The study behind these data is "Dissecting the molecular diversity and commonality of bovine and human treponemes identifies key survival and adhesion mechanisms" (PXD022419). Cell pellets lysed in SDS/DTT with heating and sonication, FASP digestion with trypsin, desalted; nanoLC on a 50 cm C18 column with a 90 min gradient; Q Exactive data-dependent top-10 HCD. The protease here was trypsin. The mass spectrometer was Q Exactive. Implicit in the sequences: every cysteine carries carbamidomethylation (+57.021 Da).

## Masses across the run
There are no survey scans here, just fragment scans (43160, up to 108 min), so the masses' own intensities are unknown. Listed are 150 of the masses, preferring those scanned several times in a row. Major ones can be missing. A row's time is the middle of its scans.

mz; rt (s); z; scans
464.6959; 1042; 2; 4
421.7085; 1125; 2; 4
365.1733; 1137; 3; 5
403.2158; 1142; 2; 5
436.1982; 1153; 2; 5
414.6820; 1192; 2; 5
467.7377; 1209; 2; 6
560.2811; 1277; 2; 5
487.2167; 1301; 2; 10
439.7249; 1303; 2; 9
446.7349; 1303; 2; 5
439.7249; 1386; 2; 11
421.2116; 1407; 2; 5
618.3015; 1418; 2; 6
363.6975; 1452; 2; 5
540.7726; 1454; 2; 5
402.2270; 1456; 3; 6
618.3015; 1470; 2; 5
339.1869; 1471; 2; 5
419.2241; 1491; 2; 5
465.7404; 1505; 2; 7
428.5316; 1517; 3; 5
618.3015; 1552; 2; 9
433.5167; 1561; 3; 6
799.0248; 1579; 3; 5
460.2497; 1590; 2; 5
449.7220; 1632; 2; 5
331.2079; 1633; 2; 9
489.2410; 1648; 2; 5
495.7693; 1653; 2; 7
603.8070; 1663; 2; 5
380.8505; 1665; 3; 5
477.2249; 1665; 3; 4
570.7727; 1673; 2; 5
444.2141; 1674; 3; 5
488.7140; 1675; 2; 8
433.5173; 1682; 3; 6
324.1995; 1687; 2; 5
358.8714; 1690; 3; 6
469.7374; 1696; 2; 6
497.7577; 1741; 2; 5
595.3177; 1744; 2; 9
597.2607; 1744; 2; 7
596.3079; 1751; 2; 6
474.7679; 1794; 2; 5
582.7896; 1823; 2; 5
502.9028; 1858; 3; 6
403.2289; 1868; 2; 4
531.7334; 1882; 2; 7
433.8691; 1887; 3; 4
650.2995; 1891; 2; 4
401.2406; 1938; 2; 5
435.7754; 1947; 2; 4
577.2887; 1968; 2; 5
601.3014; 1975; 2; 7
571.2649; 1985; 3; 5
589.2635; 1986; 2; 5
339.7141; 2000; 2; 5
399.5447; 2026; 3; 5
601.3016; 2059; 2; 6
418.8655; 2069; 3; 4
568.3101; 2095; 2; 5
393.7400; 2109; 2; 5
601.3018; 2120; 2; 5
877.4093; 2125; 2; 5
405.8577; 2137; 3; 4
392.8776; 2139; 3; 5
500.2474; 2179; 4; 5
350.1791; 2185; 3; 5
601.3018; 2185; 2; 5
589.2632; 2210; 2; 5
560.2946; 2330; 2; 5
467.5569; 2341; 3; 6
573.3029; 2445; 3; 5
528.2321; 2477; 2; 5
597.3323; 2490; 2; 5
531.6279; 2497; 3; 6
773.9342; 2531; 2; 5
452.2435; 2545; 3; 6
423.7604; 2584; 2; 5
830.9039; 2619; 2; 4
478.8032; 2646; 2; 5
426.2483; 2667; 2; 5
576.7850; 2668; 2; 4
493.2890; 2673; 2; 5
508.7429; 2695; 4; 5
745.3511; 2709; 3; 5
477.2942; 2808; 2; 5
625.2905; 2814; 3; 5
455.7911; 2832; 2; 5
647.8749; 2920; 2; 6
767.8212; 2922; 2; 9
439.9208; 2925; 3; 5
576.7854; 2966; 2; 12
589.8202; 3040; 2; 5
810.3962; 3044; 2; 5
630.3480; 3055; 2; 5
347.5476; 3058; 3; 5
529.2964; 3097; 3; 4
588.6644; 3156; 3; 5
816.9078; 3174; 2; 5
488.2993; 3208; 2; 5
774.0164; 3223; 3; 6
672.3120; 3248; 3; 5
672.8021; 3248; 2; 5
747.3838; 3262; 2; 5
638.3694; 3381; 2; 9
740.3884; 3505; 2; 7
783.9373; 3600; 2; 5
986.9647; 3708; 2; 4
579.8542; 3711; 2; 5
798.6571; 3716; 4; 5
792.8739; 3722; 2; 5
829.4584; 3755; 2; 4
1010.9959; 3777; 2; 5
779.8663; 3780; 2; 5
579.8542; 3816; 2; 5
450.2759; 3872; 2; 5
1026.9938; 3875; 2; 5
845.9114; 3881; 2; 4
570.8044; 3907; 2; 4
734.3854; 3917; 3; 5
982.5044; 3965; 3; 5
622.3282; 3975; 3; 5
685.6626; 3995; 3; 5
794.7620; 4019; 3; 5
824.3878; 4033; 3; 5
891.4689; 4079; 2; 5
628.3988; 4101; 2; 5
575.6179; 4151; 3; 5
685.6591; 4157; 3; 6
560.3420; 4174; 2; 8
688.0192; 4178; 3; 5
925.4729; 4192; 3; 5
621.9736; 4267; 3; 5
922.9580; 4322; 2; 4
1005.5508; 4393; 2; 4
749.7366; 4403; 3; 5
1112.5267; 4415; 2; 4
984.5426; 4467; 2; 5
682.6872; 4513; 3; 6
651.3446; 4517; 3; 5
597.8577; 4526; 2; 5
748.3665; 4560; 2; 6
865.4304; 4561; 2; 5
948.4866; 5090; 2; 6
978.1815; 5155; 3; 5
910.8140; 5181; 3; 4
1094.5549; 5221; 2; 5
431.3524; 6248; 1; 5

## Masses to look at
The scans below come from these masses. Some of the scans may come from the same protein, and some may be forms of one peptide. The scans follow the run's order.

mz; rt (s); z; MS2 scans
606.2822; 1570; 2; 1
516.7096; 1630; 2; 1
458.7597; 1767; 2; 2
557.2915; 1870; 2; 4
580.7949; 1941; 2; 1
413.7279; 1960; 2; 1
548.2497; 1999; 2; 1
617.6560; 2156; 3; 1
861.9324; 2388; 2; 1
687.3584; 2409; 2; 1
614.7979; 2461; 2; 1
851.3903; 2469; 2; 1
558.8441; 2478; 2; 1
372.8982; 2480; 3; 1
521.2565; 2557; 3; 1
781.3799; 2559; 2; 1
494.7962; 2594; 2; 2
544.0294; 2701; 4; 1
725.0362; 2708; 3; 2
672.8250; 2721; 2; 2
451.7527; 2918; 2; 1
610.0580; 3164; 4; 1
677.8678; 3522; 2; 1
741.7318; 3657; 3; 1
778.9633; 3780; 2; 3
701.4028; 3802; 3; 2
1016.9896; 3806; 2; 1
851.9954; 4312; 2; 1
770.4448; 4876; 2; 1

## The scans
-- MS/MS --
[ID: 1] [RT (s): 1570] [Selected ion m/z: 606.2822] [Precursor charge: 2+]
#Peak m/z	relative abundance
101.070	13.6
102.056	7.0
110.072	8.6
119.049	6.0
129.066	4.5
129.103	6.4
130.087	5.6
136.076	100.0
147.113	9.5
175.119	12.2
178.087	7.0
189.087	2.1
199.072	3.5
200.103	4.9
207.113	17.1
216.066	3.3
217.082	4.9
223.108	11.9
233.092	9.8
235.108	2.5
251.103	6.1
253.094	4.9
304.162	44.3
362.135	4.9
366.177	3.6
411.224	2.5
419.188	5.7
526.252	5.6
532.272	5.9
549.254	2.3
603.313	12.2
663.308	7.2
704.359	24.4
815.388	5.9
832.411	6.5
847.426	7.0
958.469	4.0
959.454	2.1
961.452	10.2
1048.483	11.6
What it could be:
1) YSEQTALDER (0.99)
Fragment annotation: 101.070 imm. Q; 102.056 imm. E; 136.076 imm. Y; 175.119 y1; 189.087 int(SE-CO); 199.072 int(SE-H2O); 217.082 int(SE); 223.108 a2; 233.092 b2-H2O; 251.103 b2; 304.162 y2; 362.135 b3-H2O; 419.188 y3; 532.272 y4; 603.313 y5; 704.359 y6; 815.388 y7-NH3; 832.411 y7; 961.452 y8; 1048.483 y9
Probably co-isolated: YAQALHDTYK/2 at m/z 605.30, with 147.113 y1; 235.108 b2; 411.224 y3; 526.252 y4; 663.308 y5; 847.426 y7

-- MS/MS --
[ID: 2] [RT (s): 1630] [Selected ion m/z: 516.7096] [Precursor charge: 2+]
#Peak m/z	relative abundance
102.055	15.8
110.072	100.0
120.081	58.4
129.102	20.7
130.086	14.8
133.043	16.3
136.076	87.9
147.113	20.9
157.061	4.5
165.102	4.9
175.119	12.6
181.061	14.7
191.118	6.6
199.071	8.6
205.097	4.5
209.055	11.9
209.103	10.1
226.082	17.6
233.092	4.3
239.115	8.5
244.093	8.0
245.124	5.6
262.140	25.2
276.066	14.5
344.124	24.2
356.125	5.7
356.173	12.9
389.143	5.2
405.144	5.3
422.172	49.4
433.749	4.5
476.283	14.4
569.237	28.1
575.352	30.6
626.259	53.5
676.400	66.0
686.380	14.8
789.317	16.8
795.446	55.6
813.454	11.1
What it could be:
1) ENYGFCDK (0.99)
Fragment annotation: 102.055 a1; 120.081 imm. F; 129.102 y1-H2O; 130.086 y1-NH3; 133.043 imm. C(cam); 136.076 imm. Y; 147.113 y1; 205.097 int(GF); 226.082 b2-H2O; 244.093 b2; 262.140 y2; 276.066 int(CD); 389.143 b3-H2O; 405.144 y3-NH3; 422.172 y3; 569.237 y4; 626.259 y5; 789.317 y6
Probably co-isolated: FAHTVITSR/2 at m/z 516.29, with 175.119 y1; 356.173 b3; 476.283 y4; 575.352 y5; 676.400 y6; 813.454 y7

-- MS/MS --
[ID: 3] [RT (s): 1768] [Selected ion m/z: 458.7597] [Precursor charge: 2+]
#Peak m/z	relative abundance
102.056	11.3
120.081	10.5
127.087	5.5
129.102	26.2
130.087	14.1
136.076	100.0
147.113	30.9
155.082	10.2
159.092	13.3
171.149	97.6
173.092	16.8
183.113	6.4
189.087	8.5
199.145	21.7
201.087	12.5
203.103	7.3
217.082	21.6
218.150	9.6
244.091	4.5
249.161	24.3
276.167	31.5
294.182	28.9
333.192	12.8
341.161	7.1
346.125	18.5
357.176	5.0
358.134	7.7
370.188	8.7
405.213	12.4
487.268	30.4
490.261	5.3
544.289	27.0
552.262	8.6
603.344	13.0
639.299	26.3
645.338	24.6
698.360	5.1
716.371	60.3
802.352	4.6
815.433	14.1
What it could be:
1) AEIIVDTR (0.70)
Fragment annotation: 102.056 imm. E; 173.092 a2; 201.087 b2; 276.167 y2; 490.261 y4; 603.344 y5

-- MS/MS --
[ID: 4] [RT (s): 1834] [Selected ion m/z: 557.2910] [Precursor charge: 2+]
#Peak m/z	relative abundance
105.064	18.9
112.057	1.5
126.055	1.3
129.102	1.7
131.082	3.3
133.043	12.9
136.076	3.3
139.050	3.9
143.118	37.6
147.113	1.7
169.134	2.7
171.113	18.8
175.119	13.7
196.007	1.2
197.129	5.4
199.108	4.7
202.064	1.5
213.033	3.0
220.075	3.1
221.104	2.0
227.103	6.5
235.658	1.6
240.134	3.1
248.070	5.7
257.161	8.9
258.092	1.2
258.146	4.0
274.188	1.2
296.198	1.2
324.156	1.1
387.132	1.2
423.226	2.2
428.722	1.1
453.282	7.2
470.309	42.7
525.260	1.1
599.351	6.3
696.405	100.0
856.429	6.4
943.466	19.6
What it could be:
1) GLSCPEPVVR (0.99)
Fragment annotation: 133.043 imm. C(cam); 143.118 a2; 169.134 int(PV-CO); 171.113 b2; 175.119 y1; 197.129 int(PV); 199.108 int(PE-CO); 220.075 int(SC-CO); 227.103 int(PE); 240.134 b3-H2O; 248.070 int(SC); 257.161 y2-NH3; 258.092 int(CP); 258.146 b3; 274.188 y2; 296.198 int(PVV); 324.156 int(PEP); 387.132 int(CPE); 423.226 int(PEPV); 428.722 y7++; 453.282 y4-NH3; 470.309 y4; 599.351 y5; 696.405 y6; 856.429 y7; 943.466 y8

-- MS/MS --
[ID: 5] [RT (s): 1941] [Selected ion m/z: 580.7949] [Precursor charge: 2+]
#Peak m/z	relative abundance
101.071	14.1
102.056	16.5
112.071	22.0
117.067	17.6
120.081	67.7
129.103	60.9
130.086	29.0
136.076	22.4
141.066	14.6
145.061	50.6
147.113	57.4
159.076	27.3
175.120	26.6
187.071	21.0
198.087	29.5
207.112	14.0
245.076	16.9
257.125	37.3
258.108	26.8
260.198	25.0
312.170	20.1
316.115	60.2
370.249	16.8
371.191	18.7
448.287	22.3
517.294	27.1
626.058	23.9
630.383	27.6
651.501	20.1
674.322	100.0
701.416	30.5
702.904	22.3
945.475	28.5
What it could be:
1) GSADEAIEQIK (0.99)
Fragment annotation: 101.071 imm. Q; 102.056 imm. E; 117.067 a2; 129.103 y1-H2O; 130.086 y1-NH3; 145.061 b2; 147.113 y1; 198.087 b3-H2O; 260.198 y2; 316.115 int(ADE); 371.191 int(IEQ); 517.294 y4; 630.383 y5; 701.416 y6

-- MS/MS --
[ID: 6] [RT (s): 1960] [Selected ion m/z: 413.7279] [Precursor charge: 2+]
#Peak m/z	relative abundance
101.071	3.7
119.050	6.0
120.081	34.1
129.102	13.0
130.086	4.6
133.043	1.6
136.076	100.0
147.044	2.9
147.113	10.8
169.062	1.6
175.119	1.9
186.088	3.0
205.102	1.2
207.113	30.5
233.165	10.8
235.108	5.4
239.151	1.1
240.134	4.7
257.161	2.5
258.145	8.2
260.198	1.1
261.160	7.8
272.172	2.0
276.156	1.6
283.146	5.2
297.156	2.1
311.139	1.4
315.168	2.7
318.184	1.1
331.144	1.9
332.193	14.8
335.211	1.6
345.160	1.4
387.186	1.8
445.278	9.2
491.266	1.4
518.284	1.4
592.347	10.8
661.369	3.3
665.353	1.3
What it could be:
1) AYFLGQK (0.98)
Fragment annotation: 101.071 imm. Q; 120.081 imm. F; 129.102 y1-H2O; 130.086 y1-NH3; 136.076 imm. Y; 147.113 y1; 186.088 int(GQ); 207.113 a2; 233.165 int(FL-CO); 235.108 b2; 257.161 y2-H2O; 258.145 y2-NH3; 261.160 int(FL); 283.146 int(YF-CO); 311.139 int(YF); 315.168 y3-NH3; 318.184 int(FLG); 332.193 y3; 445.278 y4; 592.347 y5

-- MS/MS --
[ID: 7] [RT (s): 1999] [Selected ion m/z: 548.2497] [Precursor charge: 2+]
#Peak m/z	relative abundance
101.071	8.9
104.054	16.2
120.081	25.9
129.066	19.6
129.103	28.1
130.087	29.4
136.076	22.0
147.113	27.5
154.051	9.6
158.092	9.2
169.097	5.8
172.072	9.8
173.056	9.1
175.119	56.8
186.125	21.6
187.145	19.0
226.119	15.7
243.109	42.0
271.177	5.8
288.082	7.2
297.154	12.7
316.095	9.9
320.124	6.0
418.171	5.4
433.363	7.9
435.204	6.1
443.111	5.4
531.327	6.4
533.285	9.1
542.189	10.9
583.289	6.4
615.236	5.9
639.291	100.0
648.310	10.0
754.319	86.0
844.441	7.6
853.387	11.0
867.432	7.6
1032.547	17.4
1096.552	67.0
What it could be:
1) AGNVDGFMER (0.99)
Fragment annotation: 101.071 a2; 104.054 imm. M; 120.081 imm. F; 129.066 b2; 158.092 y1-NH3; 172.072 int(GN); 173.056 int(DG); 175.119 y1; 243.109 b3; 320.124 int(DGF); 435.204 y3; 639.291 y5; 754.319 y6; 853.387 y7

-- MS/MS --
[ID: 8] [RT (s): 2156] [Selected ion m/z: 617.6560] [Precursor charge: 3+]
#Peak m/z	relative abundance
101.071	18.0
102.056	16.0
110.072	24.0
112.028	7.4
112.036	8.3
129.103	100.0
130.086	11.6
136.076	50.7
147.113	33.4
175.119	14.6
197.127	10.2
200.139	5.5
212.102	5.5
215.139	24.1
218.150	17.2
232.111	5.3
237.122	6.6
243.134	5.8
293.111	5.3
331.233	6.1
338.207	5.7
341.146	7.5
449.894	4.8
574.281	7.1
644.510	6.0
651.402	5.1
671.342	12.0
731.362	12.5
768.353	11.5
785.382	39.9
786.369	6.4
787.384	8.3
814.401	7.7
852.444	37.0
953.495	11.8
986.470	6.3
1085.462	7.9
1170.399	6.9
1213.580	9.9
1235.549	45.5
What it could be:
1) KLGEENNLTYEQTLAK (0.90)
Fragment annotation: 101.071 imm. Q; 102.056 imm. E; 129.103 y1-H2O; 130.086 y1-NH3; 136.076 imm. Y; 147.113 y1; 200.139 y2-H2O; 218.150 y2; 331.233 y3; 671.342 b6; 768.353 b7-NH3; 785.382 b7; 852.444 y7; 953.495 y8

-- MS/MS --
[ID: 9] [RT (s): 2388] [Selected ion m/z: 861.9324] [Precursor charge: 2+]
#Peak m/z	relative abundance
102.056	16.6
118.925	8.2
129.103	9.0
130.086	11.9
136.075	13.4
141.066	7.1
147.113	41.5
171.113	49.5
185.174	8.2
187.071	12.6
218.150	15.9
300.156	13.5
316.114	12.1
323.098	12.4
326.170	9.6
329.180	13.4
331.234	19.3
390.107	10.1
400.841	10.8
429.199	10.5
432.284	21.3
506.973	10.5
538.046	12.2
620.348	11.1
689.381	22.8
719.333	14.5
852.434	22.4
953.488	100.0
Compared with scan 8, the neutral mass is about 128.10 Da lighter. The peaks in common include scan 8's y1, y2, y3 and y8.
What it could be:
1) LGEENNLTYEQTLAK (0.99)
Fragment annotation: 102.056 imm. E; 129.103 y1-H2O; 130.086 y1-NH3; 136.075 imm. Y; 147.113 y1; 171.113 b2; 187.071 int(GE); 218.150 y2; 300.156 b3; 316.114 int(GEE); 329.180 int(NLT); 331.234 y3; 429.199 b4; 432.284 y4; 689.381 y6; 953.488 y8

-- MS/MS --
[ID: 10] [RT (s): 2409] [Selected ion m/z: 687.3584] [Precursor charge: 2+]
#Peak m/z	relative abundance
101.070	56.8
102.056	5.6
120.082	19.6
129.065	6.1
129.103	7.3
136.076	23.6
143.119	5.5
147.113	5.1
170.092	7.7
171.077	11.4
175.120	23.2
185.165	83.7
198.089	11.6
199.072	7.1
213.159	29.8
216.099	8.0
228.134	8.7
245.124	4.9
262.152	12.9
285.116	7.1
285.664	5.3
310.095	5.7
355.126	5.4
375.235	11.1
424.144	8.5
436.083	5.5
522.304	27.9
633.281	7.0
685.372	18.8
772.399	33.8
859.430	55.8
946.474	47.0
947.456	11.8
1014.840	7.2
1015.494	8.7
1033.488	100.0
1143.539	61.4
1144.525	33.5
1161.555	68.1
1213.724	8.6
What it could be:
1) LVQSSSSYFLSR (0.99)
Fragment annotation: 101.070 imm. Q; 120.082 imm. F; 136.076 imm. Y; 175.120 y1; 185.165 a2; 198.089 int(QS-H2O); 213.159 b2; 216.099 int(QS); 228.134 int(VQ); 245.124 y2-NH3; 262.152 y2; 375.235 y3; 522.304 y4; 685.372 y5; 772.399 y6; 859.430 y7; 946.474 y8; 1015.494 y9-H2O; 1033.488 y9; 1143.539 y10-H2O; 1144.525 y10-NH3; 1161.555 y10

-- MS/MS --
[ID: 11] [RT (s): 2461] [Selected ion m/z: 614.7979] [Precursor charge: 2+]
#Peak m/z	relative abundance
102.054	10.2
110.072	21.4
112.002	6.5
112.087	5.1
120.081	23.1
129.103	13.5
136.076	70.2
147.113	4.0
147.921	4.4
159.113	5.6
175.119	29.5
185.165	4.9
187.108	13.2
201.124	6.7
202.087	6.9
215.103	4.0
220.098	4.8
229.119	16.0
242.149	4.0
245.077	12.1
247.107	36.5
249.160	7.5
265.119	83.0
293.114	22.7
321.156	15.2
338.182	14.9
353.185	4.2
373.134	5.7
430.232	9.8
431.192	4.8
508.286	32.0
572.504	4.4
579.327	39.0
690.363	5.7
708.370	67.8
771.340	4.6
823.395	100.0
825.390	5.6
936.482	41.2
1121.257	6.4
What it could be:
1) EYIDEAGLYR (0.99)
Fragment annotation: 102.054 a1; 112.087 imm. R-NH3; 136.076 imm. Y; 175.119 y1; 201.124 int(ID-CO); 229.119 int(ID); 242.149 int(AGL); 245.077 int(DE); 265.119 a2; 293.114 b2; 321.156 y2-NH3; 338.182 y2; 373.134 int(DEAG); 508.286 y4; 579.327 y5; 690.363 y6-H2O; 708.370 y6; 823.395 y7; 936.482 y8

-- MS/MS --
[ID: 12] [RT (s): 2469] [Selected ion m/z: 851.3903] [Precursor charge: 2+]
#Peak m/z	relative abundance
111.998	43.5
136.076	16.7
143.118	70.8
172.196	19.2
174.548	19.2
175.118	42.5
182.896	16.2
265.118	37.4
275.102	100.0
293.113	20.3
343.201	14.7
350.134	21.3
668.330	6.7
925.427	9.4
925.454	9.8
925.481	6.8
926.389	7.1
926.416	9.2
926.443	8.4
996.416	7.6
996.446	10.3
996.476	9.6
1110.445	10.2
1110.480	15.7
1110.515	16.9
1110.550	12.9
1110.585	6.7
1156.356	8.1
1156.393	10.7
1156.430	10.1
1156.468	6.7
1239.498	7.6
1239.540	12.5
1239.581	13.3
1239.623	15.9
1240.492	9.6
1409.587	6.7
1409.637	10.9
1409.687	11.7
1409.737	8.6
What it could be:
1) EYGIENAEQTSFASR (0.99)
Fragment annotation: 136.076 imm. Y; 175.118 y1; 265.118 a2; 275.102 b2-H2O; 293.113 b2; 350.134 b3; 668.330 y6; 925.427 y8; 996.476 y9; 1110.515 y10; 1239.540 y11; 1409.687 y13

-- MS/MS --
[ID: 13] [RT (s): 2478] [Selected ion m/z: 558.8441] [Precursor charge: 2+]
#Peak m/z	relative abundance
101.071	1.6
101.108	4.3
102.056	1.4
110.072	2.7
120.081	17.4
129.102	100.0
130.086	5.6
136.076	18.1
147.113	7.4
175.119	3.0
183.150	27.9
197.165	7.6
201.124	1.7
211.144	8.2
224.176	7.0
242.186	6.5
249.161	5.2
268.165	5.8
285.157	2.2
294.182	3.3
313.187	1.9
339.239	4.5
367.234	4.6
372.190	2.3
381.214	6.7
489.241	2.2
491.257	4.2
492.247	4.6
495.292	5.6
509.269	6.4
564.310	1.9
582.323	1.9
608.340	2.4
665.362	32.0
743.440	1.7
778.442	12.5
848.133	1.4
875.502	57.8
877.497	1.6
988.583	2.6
What it could be:
1) KLPIGVQSFK (0.99)
Fragment annotation: 101.071 imm. Q; 101.108 a1; 120.081 imm. F; 129.102 y1-H2O; 130.086 y1-NH3; 147.113 y1; 183.150 int(LP-CO); 211.144 int(LP); 224.176 b2-H2O; 242.186 b2; 268.165 int(PIG); 285.157 int(GVQ); 294.182 y2; 339.239 b3; 367.234 int(PIGV); 372.190 int(GVQS); 381.214 y3; 491.257 y4-H2O; 492.247 y4-NH3; 495.292 int(PIGVQ); 509.269 y4; 582.323 int(PIGVQS); 608.340 y5; 665.362 y6; 778.442 y7; 875.502 y8; 988.583 y9

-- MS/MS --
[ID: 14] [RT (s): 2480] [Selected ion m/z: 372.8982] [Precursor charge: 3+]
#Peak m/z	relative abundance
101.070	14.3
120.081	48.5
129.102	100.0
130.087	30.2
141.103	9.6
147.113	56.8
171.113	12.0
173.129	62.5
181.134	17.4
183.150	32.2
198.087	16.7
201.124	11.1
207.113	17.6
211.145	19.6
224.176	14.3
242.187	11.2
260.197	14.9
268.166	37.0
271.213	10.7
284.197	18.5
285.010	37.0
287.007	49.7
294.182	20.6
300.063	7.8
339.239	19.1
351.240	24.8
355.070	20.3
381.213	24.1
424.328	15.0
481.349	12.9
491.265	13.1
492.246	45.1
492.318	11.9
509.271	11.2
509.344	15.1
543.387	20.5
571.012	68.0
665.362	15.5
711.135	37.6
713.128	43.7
Same neutral mass as scan 13, in a different charge state and at about the same time. The peaks in common include scan 13's b2, b3, y1, y2, y3, y4 and y6.
What it could be:
1) KLPIGVQSFK (0.99)
Fragment annotation: 101.070 imm. Q; 120.081 imm. F; 129.102 y1-H2O; 130.087 y1-NH3; 147.113 y1; 224.176 b2-H2O; 242.187 b2; 268.166 int(PIG); 294.182 y2; 339.239 b3; 381.213 y3; 481.349 a5; 491.265 y4-H2O; 492.246 y4-NH3; 492.318 b5-NH3; 509.271 y4; 509.344 b5; 665.362 y6

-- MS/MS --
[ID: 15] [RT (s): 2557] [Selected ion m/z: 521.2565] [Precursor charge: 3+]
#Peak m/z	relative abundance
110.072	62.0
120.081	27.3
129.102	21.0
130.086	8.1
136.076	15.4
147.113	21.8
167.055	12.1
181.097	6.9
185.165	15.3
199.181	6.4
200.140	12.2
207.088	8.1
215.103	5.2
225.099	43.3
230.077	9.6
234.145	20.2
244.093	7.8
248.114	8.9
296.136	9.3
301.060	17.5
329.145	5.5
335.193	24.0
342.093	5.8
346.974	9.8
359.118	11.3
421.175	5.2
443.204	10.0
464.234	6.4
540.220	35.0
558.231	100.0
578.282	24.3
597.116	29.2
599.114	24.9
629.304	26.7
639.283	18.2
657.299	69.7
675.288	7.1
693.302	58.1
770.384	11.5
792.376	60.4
What it could be:
1) HSAFDVLVDNETSK (0.99)
Fragment annotation: 110.072 imm. H; 120.081 imm. F; 129.102 y1-H2O; 130.086 y1-NH3; 147.113 y1; 207.088 b2-H2O; 215.103 int(DV); 225.099 b2; 230.077 int(DN); 234.145 y2; 244.093 int(NE); 296.136 b3; 329.145 int(VDN); 335.193 y3; 359.118 int(DNE); 421.175 int(SAFD); 443.204 b4; 464.234 y4; 540.220 b5-H2O; 558.231 b5; 578.282 y5; 629.304 a6; 639.283 b6-H2O; 657.299 b6; 693.302 y6; 770.384 b7; 792.376 y7

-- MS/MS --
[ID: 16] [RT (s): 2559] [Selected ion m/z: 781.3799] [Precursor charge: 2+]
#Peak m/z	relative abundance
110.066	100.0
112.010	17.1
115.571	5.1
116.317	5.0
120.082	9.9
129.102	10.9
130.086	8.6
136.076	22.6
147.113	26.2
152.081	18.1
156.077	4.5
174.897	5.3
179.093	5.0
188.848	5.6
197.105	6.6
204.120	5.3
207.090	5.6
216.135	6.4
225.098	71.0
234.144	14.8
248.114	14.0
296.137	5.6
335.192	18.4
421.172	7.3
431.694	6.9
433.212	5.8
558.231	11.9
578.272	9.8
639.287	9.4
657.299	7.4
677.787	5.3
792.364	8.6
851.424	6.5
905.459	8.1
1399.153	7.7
The same neutral mass as scan 15, at another charge and at about the same time. Shared peaks include scan 15's b3, b5, b6, y1, y2, y3, y5 and y7.
What it could be:
1) HSAFDVLVDNETSK (0.99)
Fragment annotation: 120.082 imm. F; 129.102 y1-H2O; 130.086 y1-NH3; 147.113 y1; 197.105 a2; 207.090 b2-H2O; 216.135 y2-H2O; 225.098 b2; 234.144 y2; 296.137 b3; 335.192 y3; 421.172 int(SAFD); 558.231 b5; 578.272 y5; 639.287 b6-H2O; 657.299 b6; 792.364 y7; 905.459 y8

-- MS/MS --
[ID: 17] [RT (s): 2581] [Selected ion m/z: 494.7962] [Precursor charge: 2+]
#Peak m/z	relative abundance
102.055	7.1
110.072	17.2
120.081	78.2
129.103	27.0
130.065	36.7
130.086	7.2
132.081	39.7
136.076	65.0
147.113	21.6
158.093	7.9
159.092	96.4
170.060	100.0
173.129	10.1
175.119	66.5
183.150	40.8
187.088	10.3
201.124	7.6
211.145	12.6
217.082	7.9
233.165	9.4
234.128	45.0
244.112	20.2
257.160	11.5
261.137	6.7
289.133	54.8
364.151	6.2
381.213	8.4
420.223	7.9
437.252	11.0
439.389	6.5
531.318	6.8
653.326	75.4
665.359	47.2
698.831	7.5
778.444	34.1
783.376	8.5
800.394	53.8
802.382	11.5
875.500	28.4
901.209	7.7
Relative to scan 14, the neutral mass is about 128.09 Da lighter. Shared peaks include scan 14's y1, y3 and y6. Shifted by that mass: scan 14's b3 to 211.145 (b2 here).
What it could be:
1) LPIGVQSFK (0.99)
Fragment annotation: 120.081 imm. F; 129.103 y1-H2O; 130.086 y1-NH3; 147.113 y1; 183.150 a2; 211.145 b2; 381.213 y3; 665.359 y6; 778.444 y7; 875.500 y8

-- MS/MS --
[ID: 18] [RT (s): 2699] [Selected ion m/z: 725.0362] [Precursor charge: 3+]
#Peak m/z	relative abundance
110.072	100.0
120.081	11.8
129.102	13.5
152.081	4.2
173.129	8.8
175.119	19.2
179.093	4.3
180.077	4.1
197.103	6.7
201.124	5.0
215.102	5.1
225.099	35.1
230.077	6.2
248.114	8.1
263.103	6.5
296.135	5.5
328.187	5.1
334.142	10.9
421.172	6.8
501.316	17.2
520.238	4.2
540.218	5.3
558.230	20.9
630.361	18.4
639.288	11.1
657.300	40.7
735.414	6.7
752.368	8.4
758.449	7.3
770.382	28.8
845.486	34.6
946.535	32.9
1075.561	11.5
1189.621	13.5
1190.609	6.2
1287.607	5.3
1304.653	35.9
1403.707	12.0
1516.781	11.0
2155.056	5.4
Against scan 15, this peptide measures about 611.34 Da heavier. Shared peaks include that scan's b2, b3, b5, b6 and b7. Moved by the same mass: that scan's y1 to 758.449 (y6 here), y2 to 845.486 (y7 here), y3 to 946.535 (y8 here), y4 to 1075.561 (y9 here), y5 to 1189.621 (y10 here).
What it could be:
1) HSAFDVLVDNETSKENVIR (0.99)
Fragment annotation: 110.072 imm. H; 120.081 imm. F; 175.119 y1; 197.103 a2; 215.102 int(DV); 225.099 b2; 230.077 int(DN); 263.103 int(FD); 296.135 b3; 328.187 int(DVL); 334.142 int(AFD); 421.172 int(SAFD); 501.316 y4; 540.218 b5-H2O; 558.230 b5; 630.361 y5; 639.288 b6-H2O; 657.300 b6; 752.368 b7-H2O; 758.449 y6; 770.382 b7; 845.486 y7; 946.535 y8; 1075.561 y9; 1189.621 y10; 1287.607 y11-NH3; 1304.653 y11; 1403.707 y12; 1516.781 y13

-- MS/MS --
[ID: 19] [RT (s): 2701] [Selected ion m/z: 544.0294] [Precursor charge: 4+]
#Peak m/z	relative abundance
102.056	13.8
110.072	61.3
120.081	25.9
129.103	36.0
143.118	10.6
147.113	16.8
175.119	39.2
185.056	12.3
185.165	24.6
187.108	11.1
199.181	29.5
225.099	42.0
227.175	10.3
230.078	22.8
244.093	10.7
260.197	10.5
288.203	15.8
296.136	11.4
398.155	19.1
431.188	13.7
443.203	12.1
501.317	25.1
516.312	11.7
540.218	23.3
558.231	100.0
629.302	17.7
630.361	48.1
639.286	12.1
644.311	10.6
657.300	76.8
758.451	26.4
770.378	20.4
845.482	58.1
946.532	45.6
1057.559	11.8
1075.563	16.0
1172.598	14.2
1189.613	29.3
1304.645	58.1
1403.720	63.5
Same neutral mass as scan 18, in a different charge state and at about the same time. Recurring here: that scan's y5, y6, y7, y8, y9, y10, y11 and y12.
What it could be:
1) HSAFDVLVDNETSKENVIR (0.99)
Fragment annotation: 102.056 imm. E; 110.072 imm. H; 120.081 imm. F; 175.119 y1; 225.099 b2; 230.078 int(DN); 244.093 int(NE); 288.203 y2; 296.136 b3; 443.203 b4; 501.317 y4; 540.218 b5-H2O; 558.231 b5; 629.302 b17+++; 630.361 y5; 639.286 b6-H2O; 644.311 y11-NH3++; 657.300 b6; 758.451 y6; 770.378 b7; 845.482 y7; 946.532 y8; 1057.559 y9-H2O; 1075.563 y9; 1172.598 y10-NH3; 1189.613 y10; 1304.645 y11; 1403.720 y12

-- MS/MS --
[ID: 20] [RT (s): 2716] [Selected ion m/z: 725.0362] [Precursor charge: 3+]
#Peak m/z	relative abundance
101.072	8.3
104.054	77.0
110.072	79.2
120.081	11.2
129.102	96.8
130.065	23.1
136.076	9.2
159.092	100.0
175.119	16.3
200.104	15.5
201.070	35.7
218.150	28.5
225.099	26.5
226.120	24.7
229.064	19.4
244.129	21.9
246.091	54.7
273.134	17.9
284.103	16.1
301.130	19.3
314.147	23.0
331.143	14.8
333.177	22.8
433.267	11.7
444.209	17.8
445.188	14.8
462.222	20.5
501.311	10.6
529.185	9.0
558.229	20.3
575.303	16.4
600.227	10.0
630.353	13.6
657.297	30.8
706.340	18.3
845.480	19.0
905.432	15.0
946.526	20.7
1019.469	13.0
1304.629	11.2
Same precursor as scan 18 and at about the same time. Recurring here: scan 18's b5, b6, y1, y4, y5, y7, y8 and y11.
What it could be:
1) HSAFDVLVDNETSKENVIR (0.99)
Fragment annotation: 110.072 imm. H; 120.081 imm. F; 175.119 y1; 225.099 b2; 501.311 y4; 558.229 b5; 630.353 y5; 657.297 b6; 845.480 y7; 946.526 y8; 1304.629 y11

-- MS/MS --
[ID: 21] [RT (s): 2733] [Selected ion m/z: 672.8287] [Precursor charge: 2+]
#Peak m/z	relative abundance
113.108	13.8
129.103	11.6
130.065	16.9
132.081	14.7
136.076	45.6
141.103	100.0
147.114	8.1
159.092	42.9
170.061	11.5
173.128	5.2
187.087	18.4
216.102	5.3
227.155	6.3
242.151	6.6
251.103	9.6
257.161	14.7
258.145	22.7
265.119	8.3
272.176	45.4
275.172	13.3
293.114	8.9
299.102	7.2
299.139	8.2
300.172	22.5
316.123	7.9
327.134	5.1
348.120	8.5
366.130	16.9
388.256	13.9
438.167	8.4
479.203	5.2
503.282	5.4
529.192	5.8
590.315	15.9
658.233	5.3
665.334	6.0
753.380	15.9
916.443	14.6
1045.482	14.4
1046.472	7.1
What it could be:
1) IWEYYSDIQK (0.99)
Fragment annotation: 129.103 y1-H2O; 136.076 imm. Y; 147.114 y1; 159.092 imm. W; 242.151 int(IQ); 251.103 int(YS); 257.161 y2-H2O; 258.145 y2-NH3; 265.119 int(EY-CO); 272.176 a2; 275.172 y2; 293.114 int(EY); 299.139 int(YY-CO); 300.172 b2; 327.134 int(YY); 348.120 int(YSD-H2O); 366.130 int(YSD); 388.256 y3; 503.282 y4; 529.192 int(YYSD); 590.315 y5; 753.380 y6; 916.443 y7; 1045.482 y8

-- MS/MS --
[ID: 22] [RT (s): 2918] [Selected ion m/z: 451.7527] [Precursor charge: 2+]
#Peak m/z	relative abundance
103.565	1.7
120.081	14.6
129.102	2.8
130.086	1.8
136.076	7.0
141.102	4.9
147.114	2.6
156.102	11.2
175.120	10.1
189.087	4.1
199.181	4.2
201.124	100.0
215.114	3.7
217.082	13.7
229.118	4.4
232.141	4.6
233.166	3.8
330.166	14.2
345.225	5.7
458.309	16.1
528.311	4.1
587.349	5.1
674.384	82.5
What it could be:
1) DISELIGR (0.99)
Fragment annotation: 175.120 y1; 189.087 int(SE-CO); 201.124 a2; 215.114 y2-NH3; 217.082 int(SE); 229.118 b2; 232.141 y2; 330.166 int(ISE); 345.225 y3; 458.309 y4; 587.349 y5; 674.384 y6

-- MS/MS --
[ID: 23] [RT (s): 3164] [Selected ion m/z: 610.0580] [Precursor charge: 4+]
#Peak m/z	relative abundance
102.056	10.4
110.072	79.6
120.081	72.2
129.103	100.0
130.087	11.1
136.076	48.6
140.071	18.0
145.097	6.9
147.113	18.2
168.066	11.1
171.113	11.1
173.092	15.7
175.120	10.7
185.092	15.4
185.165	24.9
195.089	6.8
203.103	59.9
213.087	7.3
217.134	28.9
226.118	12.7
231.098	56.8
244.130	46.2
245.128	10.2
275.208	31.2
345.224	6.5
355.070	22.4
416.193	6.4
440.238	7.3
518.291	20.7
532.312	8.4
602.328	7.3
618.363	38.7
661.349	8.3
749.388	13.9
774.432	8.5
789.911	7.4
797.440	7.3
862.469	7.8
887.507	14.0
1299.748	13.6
What it could be:
1) TETPFGNLYFNHEIIEAADKK (0.90)
Fragment annotation: 102.056 imm. E; 110.072 imm. H; 120.081 imm. F; 129.103 y1-H2O; 130.087 y1-NH3; 136.076 imm. Y; 147.113 y1; 203.103 a2; 213.087 b2-H2O; 217.134 int(PF-CO); 231.098 b2; 244.130 int(DK); 245.128 int(PF); 275.208 y2; 416.193 int(PFGN); 532.312 y5; 661.349 y6; 774.432 y7; 887.507 y8

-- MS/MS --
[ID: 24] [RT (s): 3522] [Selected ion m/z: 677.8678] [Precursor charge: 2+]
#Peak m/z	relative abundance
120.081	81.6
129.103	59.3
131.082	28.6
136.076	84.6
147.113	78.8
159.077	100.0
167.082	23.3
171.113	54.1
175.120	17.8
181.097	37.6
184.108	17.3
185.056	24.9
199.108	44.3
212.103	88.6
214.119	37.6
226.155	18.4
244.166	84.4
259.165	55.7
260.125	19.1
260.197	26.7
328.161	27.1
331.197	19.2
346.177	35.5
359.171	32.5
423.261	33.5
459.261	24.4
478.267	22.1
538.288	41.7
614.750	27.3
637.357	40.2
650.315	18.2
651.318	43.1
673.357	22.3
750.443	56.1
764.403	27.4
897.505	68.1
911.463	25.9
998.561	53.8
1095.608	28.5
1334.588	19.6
What it could be:
1) TGTPTFLVDYLK (0.99)
Fragment annotation: 120.081 imm. F; 129.103 y1-H2O; 131.082 a2; 136.076 imm. Y; 147.113 y1; 159.077 b2; 171.113 int(TP-CO); 181.097 int(TP-H2O); 199.108 int(TP); 260.125 b3; 260.197 y2; 346.177 int(PTF); 423.261 y3; 459.261 int(PTFL); 538.288 y4; 637.357 y5; 673.357 int(PTFLVD); 750.443 y6; 897.505 y7; 998.561 y8; 1095.608 y9

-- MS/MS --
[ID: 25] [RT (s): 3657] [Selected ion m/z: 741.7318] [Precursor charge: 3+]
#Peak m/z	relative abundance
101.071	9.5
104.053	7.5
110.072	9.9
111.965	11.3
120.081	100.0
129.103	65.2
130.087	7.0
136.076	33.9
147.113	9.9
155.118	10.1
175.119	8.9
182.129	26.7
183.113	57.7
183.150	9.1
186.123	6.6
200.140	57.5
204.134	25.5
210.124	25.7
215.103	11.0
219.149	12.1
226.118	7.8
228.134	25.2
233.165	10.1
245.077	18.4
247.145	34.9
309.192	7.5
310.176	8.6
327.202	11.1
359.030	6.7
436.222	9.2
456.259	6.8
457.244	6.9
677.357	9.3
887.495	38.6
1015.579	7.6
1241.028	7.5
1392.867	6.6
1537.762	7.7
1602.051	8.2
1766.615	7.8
What it could be:
1) QVVFLVDEYDKPLLQTMGK (0.99)
Fragment annotation: 101.071 a1; 104.053 imm. M; 120.081 imm. F; 129.103 y1-H2O; 130.087 y1-NH3; 136.076 imm. Y; 147.113 y1; 186.123 y2-H2O; 200.140 a2; 204.134 y2; 210.124 b2-H2O; 215.103 int(VD); 219.149 int(VF-CO); 228.134 b2; 245.077 int(DE); 247.145 int(VF); 309.192 b3-H2O; 310.176 b3-NH3; 327.202 b3; 436.222 y4; 456.259 b4-H2O; 457.244 b4-NH3; 677.357 y6; 887.495 y8; 1537.762 y13

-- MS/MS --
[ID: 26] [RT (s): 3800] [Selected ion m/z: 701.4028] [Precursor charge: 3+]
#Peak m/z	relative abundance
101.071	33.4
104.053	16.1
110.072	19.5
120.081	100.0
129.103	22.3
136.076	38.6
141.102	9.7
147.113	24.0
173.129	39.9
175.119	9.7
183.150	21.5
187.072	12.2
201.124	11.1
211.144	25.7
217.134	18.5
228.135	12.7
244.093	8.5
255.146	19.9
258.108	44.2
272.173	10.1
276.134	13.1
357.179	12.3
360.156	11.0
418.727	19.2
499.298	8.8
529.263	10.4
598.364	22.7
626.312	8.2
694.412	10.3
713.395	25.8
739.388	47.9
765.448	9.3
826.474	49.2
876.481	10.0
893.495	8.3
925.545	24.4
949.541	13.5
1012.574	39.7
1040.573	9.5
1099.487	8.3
What it could be:
1) AEAKEPLPILFQAGYLTIK (0.99)
Fragment annotation: 101.071 imm. Q; 120.081 imm. F; 129.103 y1-H2O; 136.076 imm. Y; 147.113 y1; 418.727 b8++; 529.263 b5; 626.312 b6; 694.412 y6; 739.388 b7; 765.448 y7; 876.481 y8-NH3; 893.495 y8; 949.541 b9; 1040.573 y9
Probably co-isolated: ADAMSVLDVLNPR/2 at m/z 700.87, with 175.119 y1; 187.072 b2; 258.108 b3; 272.173 y2; 499.298 y4; 598.364 y5; 713.395 y6; 826.474 y7; 925.545 y8; 1012.574 y9

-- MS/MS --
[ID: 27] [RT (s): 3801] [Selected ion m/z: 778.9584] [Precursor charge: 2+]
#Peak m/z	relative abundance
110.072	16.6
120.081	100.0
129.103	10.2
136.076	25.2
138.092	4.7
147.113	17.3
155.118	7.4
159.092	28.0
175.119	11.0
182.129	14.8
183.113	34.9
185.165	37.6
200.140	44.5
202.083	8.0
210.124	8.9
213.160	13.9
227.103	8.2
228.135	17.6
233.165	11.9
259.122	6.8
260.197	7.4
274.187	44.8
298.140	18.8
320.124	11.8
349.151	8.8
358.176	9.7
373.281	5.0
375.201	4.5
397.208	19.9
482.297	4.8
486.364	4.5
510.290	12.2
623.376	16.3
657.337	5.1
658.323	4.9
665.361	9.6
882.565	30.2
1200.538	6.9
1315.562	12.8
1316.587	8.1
What it could be:
1) QVFSNVPEAVLLLK (0.99)
Fragment annotation: 120.081 imm. F; 129.103 y1-H2O; 147.113 y1; 200.140 a2; 210.124 b2-H2O; 228.135 b2; 260.197 y2; 298.140 int(PEA); 349.151 int(FSN); 358.176 b3-NH3; 373.281 y3; 375.201 b3; 397.208 int(VPEA); 486.364 y4; 510.290 int(PEAVL); 623.376 int(PEAVLL); 657.337 b6-H2O; 658.323 b6-NH3; 882.565 y8

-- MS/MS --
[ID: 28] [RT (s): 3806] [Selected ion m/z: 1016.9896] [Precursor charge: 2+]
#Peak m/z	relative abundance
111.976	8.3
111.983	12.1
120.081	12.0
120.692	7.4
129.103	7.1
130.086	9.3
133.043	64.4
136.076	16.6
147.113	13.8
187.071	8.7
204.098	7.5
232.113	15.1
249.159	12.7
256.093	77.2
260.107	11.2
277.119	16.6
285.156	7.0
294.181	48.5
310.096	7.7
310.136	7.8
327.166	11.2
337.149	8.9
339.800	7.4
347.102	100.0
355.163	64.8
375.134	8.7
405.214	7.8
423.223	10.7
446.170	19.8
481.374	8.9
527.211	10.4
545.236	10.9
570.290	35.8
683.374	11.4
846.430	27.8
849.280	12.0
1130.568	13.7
What it could be:
1) ADCVVQTENAVYIFEFK (0.99)
Fragment annotation: 120.081 imm. F; 129.103 y1-H2O; 130.086 y1-NH3; 133.043 imm. C(cam); 136.076 imm. Y; 147.113 y1; 187.071 b2; 232.113 int(CV-CO); 260.107 int(CV); 277.119 int(FE); 285.156 int(NAV); 294.181 y2; 347.102 b3; 375.134 int(DCV); 405.214 y3-H2O; 423.223 y3; 446.170 b4; 545.236 b5; 570.290 y4; 683.374 y5; 846.430 y6

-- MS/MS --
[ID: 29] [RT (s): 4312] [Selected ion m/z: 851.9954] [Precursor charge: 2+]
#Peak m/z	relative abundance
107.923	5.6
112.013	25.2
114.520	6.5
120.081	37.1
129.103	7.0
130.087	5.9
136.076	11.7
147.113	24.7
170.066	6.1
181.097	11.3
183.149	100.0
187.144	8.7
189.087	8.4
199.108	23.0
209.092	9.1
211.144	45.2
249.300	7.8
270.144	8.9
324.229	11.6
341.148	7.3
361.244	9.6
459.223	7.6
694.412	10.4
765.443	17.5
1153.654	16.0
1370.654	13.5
Compared with scan 26, this peptide measures about 399.21 Da lighter. Recurring here: that scan's y1, y6 and y7.
What it could be:
1) EPLPILFQAGYLTIK (0.90)
Fragment annotation: 120.081 imm. F; 129.103 y1-H2O; 130.087 y1-NH3; 136.076 imm. Y; 147.113 y1; 199.108 a2; 209.092 b2-H2O; 324.229 int(LPI); 361.244 y3; 694.412 y6; 765.443 y7; 1153.654 y10

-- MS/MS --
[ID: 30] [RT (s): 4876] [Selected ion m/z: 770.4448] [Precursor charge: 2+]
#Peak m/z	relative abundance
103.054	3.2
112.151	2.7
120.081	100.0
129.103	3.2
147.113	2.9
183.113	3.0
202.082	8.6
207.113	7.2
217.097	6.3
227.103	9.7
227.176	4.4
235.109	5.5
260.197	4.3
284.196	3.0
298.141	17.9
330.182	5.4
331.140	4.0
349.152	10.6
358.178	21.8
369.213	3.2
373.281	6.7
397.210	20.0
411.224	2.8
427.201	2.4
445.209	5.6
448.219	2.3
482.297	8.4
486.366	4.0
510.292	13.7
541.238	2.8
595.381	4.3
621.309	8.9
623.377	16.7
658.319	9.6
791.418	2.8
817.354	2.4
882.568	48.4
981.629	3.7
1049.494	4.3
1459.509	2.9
Against scan 27, this peptide measures about 17.03 Da lighter. The peaks in common include scan 27's y1, y2, y3, y4 and y8. Shifted by that mass: scan 27's b3 to 358.178.
What it could be:
1) [Gln->pyro-Glu]-QVFSNVPEAVLLLK (0.99)
Fragment annotation: 120.081 imm. F; 129.103 y1-H2O; 147.113 y1; 183.113 a2; 202.082 int(SN); 207.113 int(FS-CO); 217.097 int(FS-H2O); 227.103 int(PE); 227.176 int(LL); 235.109 int(FS); 260.197 y2; 284.196 int(AVL); 298.141 int(PEA); 330.182 a3; 331.140 int(FSN-H2O); 349.152 int(FSN); 358.178 b3; 373.281 y3; 397.210 int(VPEA); 427.201 b4-H2O; 445.209 b4; 448.219 int(VFSN); 486.366 y4; 510.292 int(PEAVL); 541.238 b5-H2O; 623.377 int(PEAVLL); 658.319 b6; 882.568 y8; 981.629 y9

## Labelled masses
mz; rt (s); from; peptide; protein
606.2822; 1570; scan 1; YSEQTALDER; ATPase AAA (S5ZWJ4)
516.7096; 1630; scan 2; ENYGFCDK; Polyketide cyclase (S6A5D4)
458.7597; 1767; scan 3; AEIIVDTR (uncertain); SirA-like domain-containing protein (S6A3C0), if the peptide is right
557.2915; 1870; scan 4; GLSCPEPVVR; SirA-like domain-containing protein (S6A3C0)
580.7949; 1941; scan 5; GSADEAIEQIK; ATPase AAA (S5ZWJ4)
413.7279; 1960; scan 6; AYFLGQK; ATPase AAA (S5ZWJ4)
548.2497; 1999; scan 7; AGNVDGFMER; ATPase AAA (S5ZWJ4)
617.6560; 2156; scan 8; KLGEENNLTYEQTLAK; ATPase AAA (S5ZWJ4)
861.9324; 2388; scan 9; LGEENNLTYEQTLAK; ATPase AAA (S5ZWJ4)
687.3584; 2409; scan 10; LVQSSSSYFLSR; ATPase AAA (S5ZWJ4)
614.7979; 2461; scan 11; EYIDEAGLYR; ATPase AAA (S5ZWJ4)
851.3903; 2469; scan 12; EYGIENAEQTSFASR; ATPase AAA (S5ZWJ4)
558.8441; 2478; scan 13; KLPIGVQSFK; ATPase AAA (S5ZWJ4)
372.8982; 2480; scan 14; KLPIGVQSFK; ATPase AAA (S5ZWJ4)
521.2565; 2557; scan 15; HSAFDVLVDNETSK; SirA-like domain-containing protein (S6A3C0)
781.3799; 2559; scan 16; HSAFDVLVDNETSK; SirA-like domain-containing protein (S6A3C0)
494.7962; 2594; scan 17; LPIGVQSFK; ATPase AAA (S5ZWJ4)
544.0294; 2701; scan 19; HSAFDVLVDNETSKENVIR; SirA-like domain-containing protein (S6A3C0)
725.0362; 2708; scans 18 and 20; HSAFDVLVDNETSKENVIR; SirA-like domain-containing protein (S6A3C0)
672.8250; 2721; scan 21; IWEYYSDIQK; Polyketide cyclase (S6A5D4)
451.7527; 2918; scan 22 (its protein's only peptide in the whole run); DISELIGR; DNA processing protein DprA (S6A8X5) (rests on one peptide)
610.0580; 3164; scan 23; TETPFGNLYFNHEIIEAADKK; Polyketide cyclase (S6A5D4)
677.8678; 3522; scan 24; TGTPTFLVDYLK; ATPase AAA (S5ZWJ4)
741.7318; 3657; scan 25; QVVFLVDEYDKPLLQTMGK; a variant or close relative of ATPase AAA (S5ZWJ4)
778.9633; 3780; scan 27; QVFSNVPEAVLLLK; Polyketide cyclase (S6A5D4)
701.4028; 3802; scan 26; AEAKEPLPILFQAGYLTIK; ATPase AAA (S5ZWJ4)
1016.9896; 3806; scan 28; ADCVVQTENAVYIFEFK; ATPase AAA (S5ZWJ4)
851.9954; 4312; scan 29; EPLPILFQAGYLTIK; ATPase AAA (S5ZWJ4)
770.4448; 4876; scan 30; [Gln->pyro-Glu]-QVFSNVPEAVLLLK; Polyketide cyclase (S6A5D4)

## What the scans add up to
- Scans 1, 5, 6, 7, 8, 9, 10, 11, 12, 13, 14, 17, 24, 25, 26, 28 and 29: 16 peptides of ATPase AAA (TPE_2286, S5ZWJ4, Treponema pedis) or of its close relatives.
- Scans 2, 21, 23, 27 and 30: 4 peptides of Polyketide cyclase (TPE_2804, S6A5D4, Treponema pedis). These scans cover residues 16-25, 67-95 and 119-132 of its 137 residues.
- Scans 4, 15, 16, 18, 19 and 20: 3 peptides of SirA-like domain-containing protein (TPE_0930, S6A3C0, Treponema pedis). These scans cover residues 10-19 and 27-45 of its 69 residues. Scan 3 may belong here too.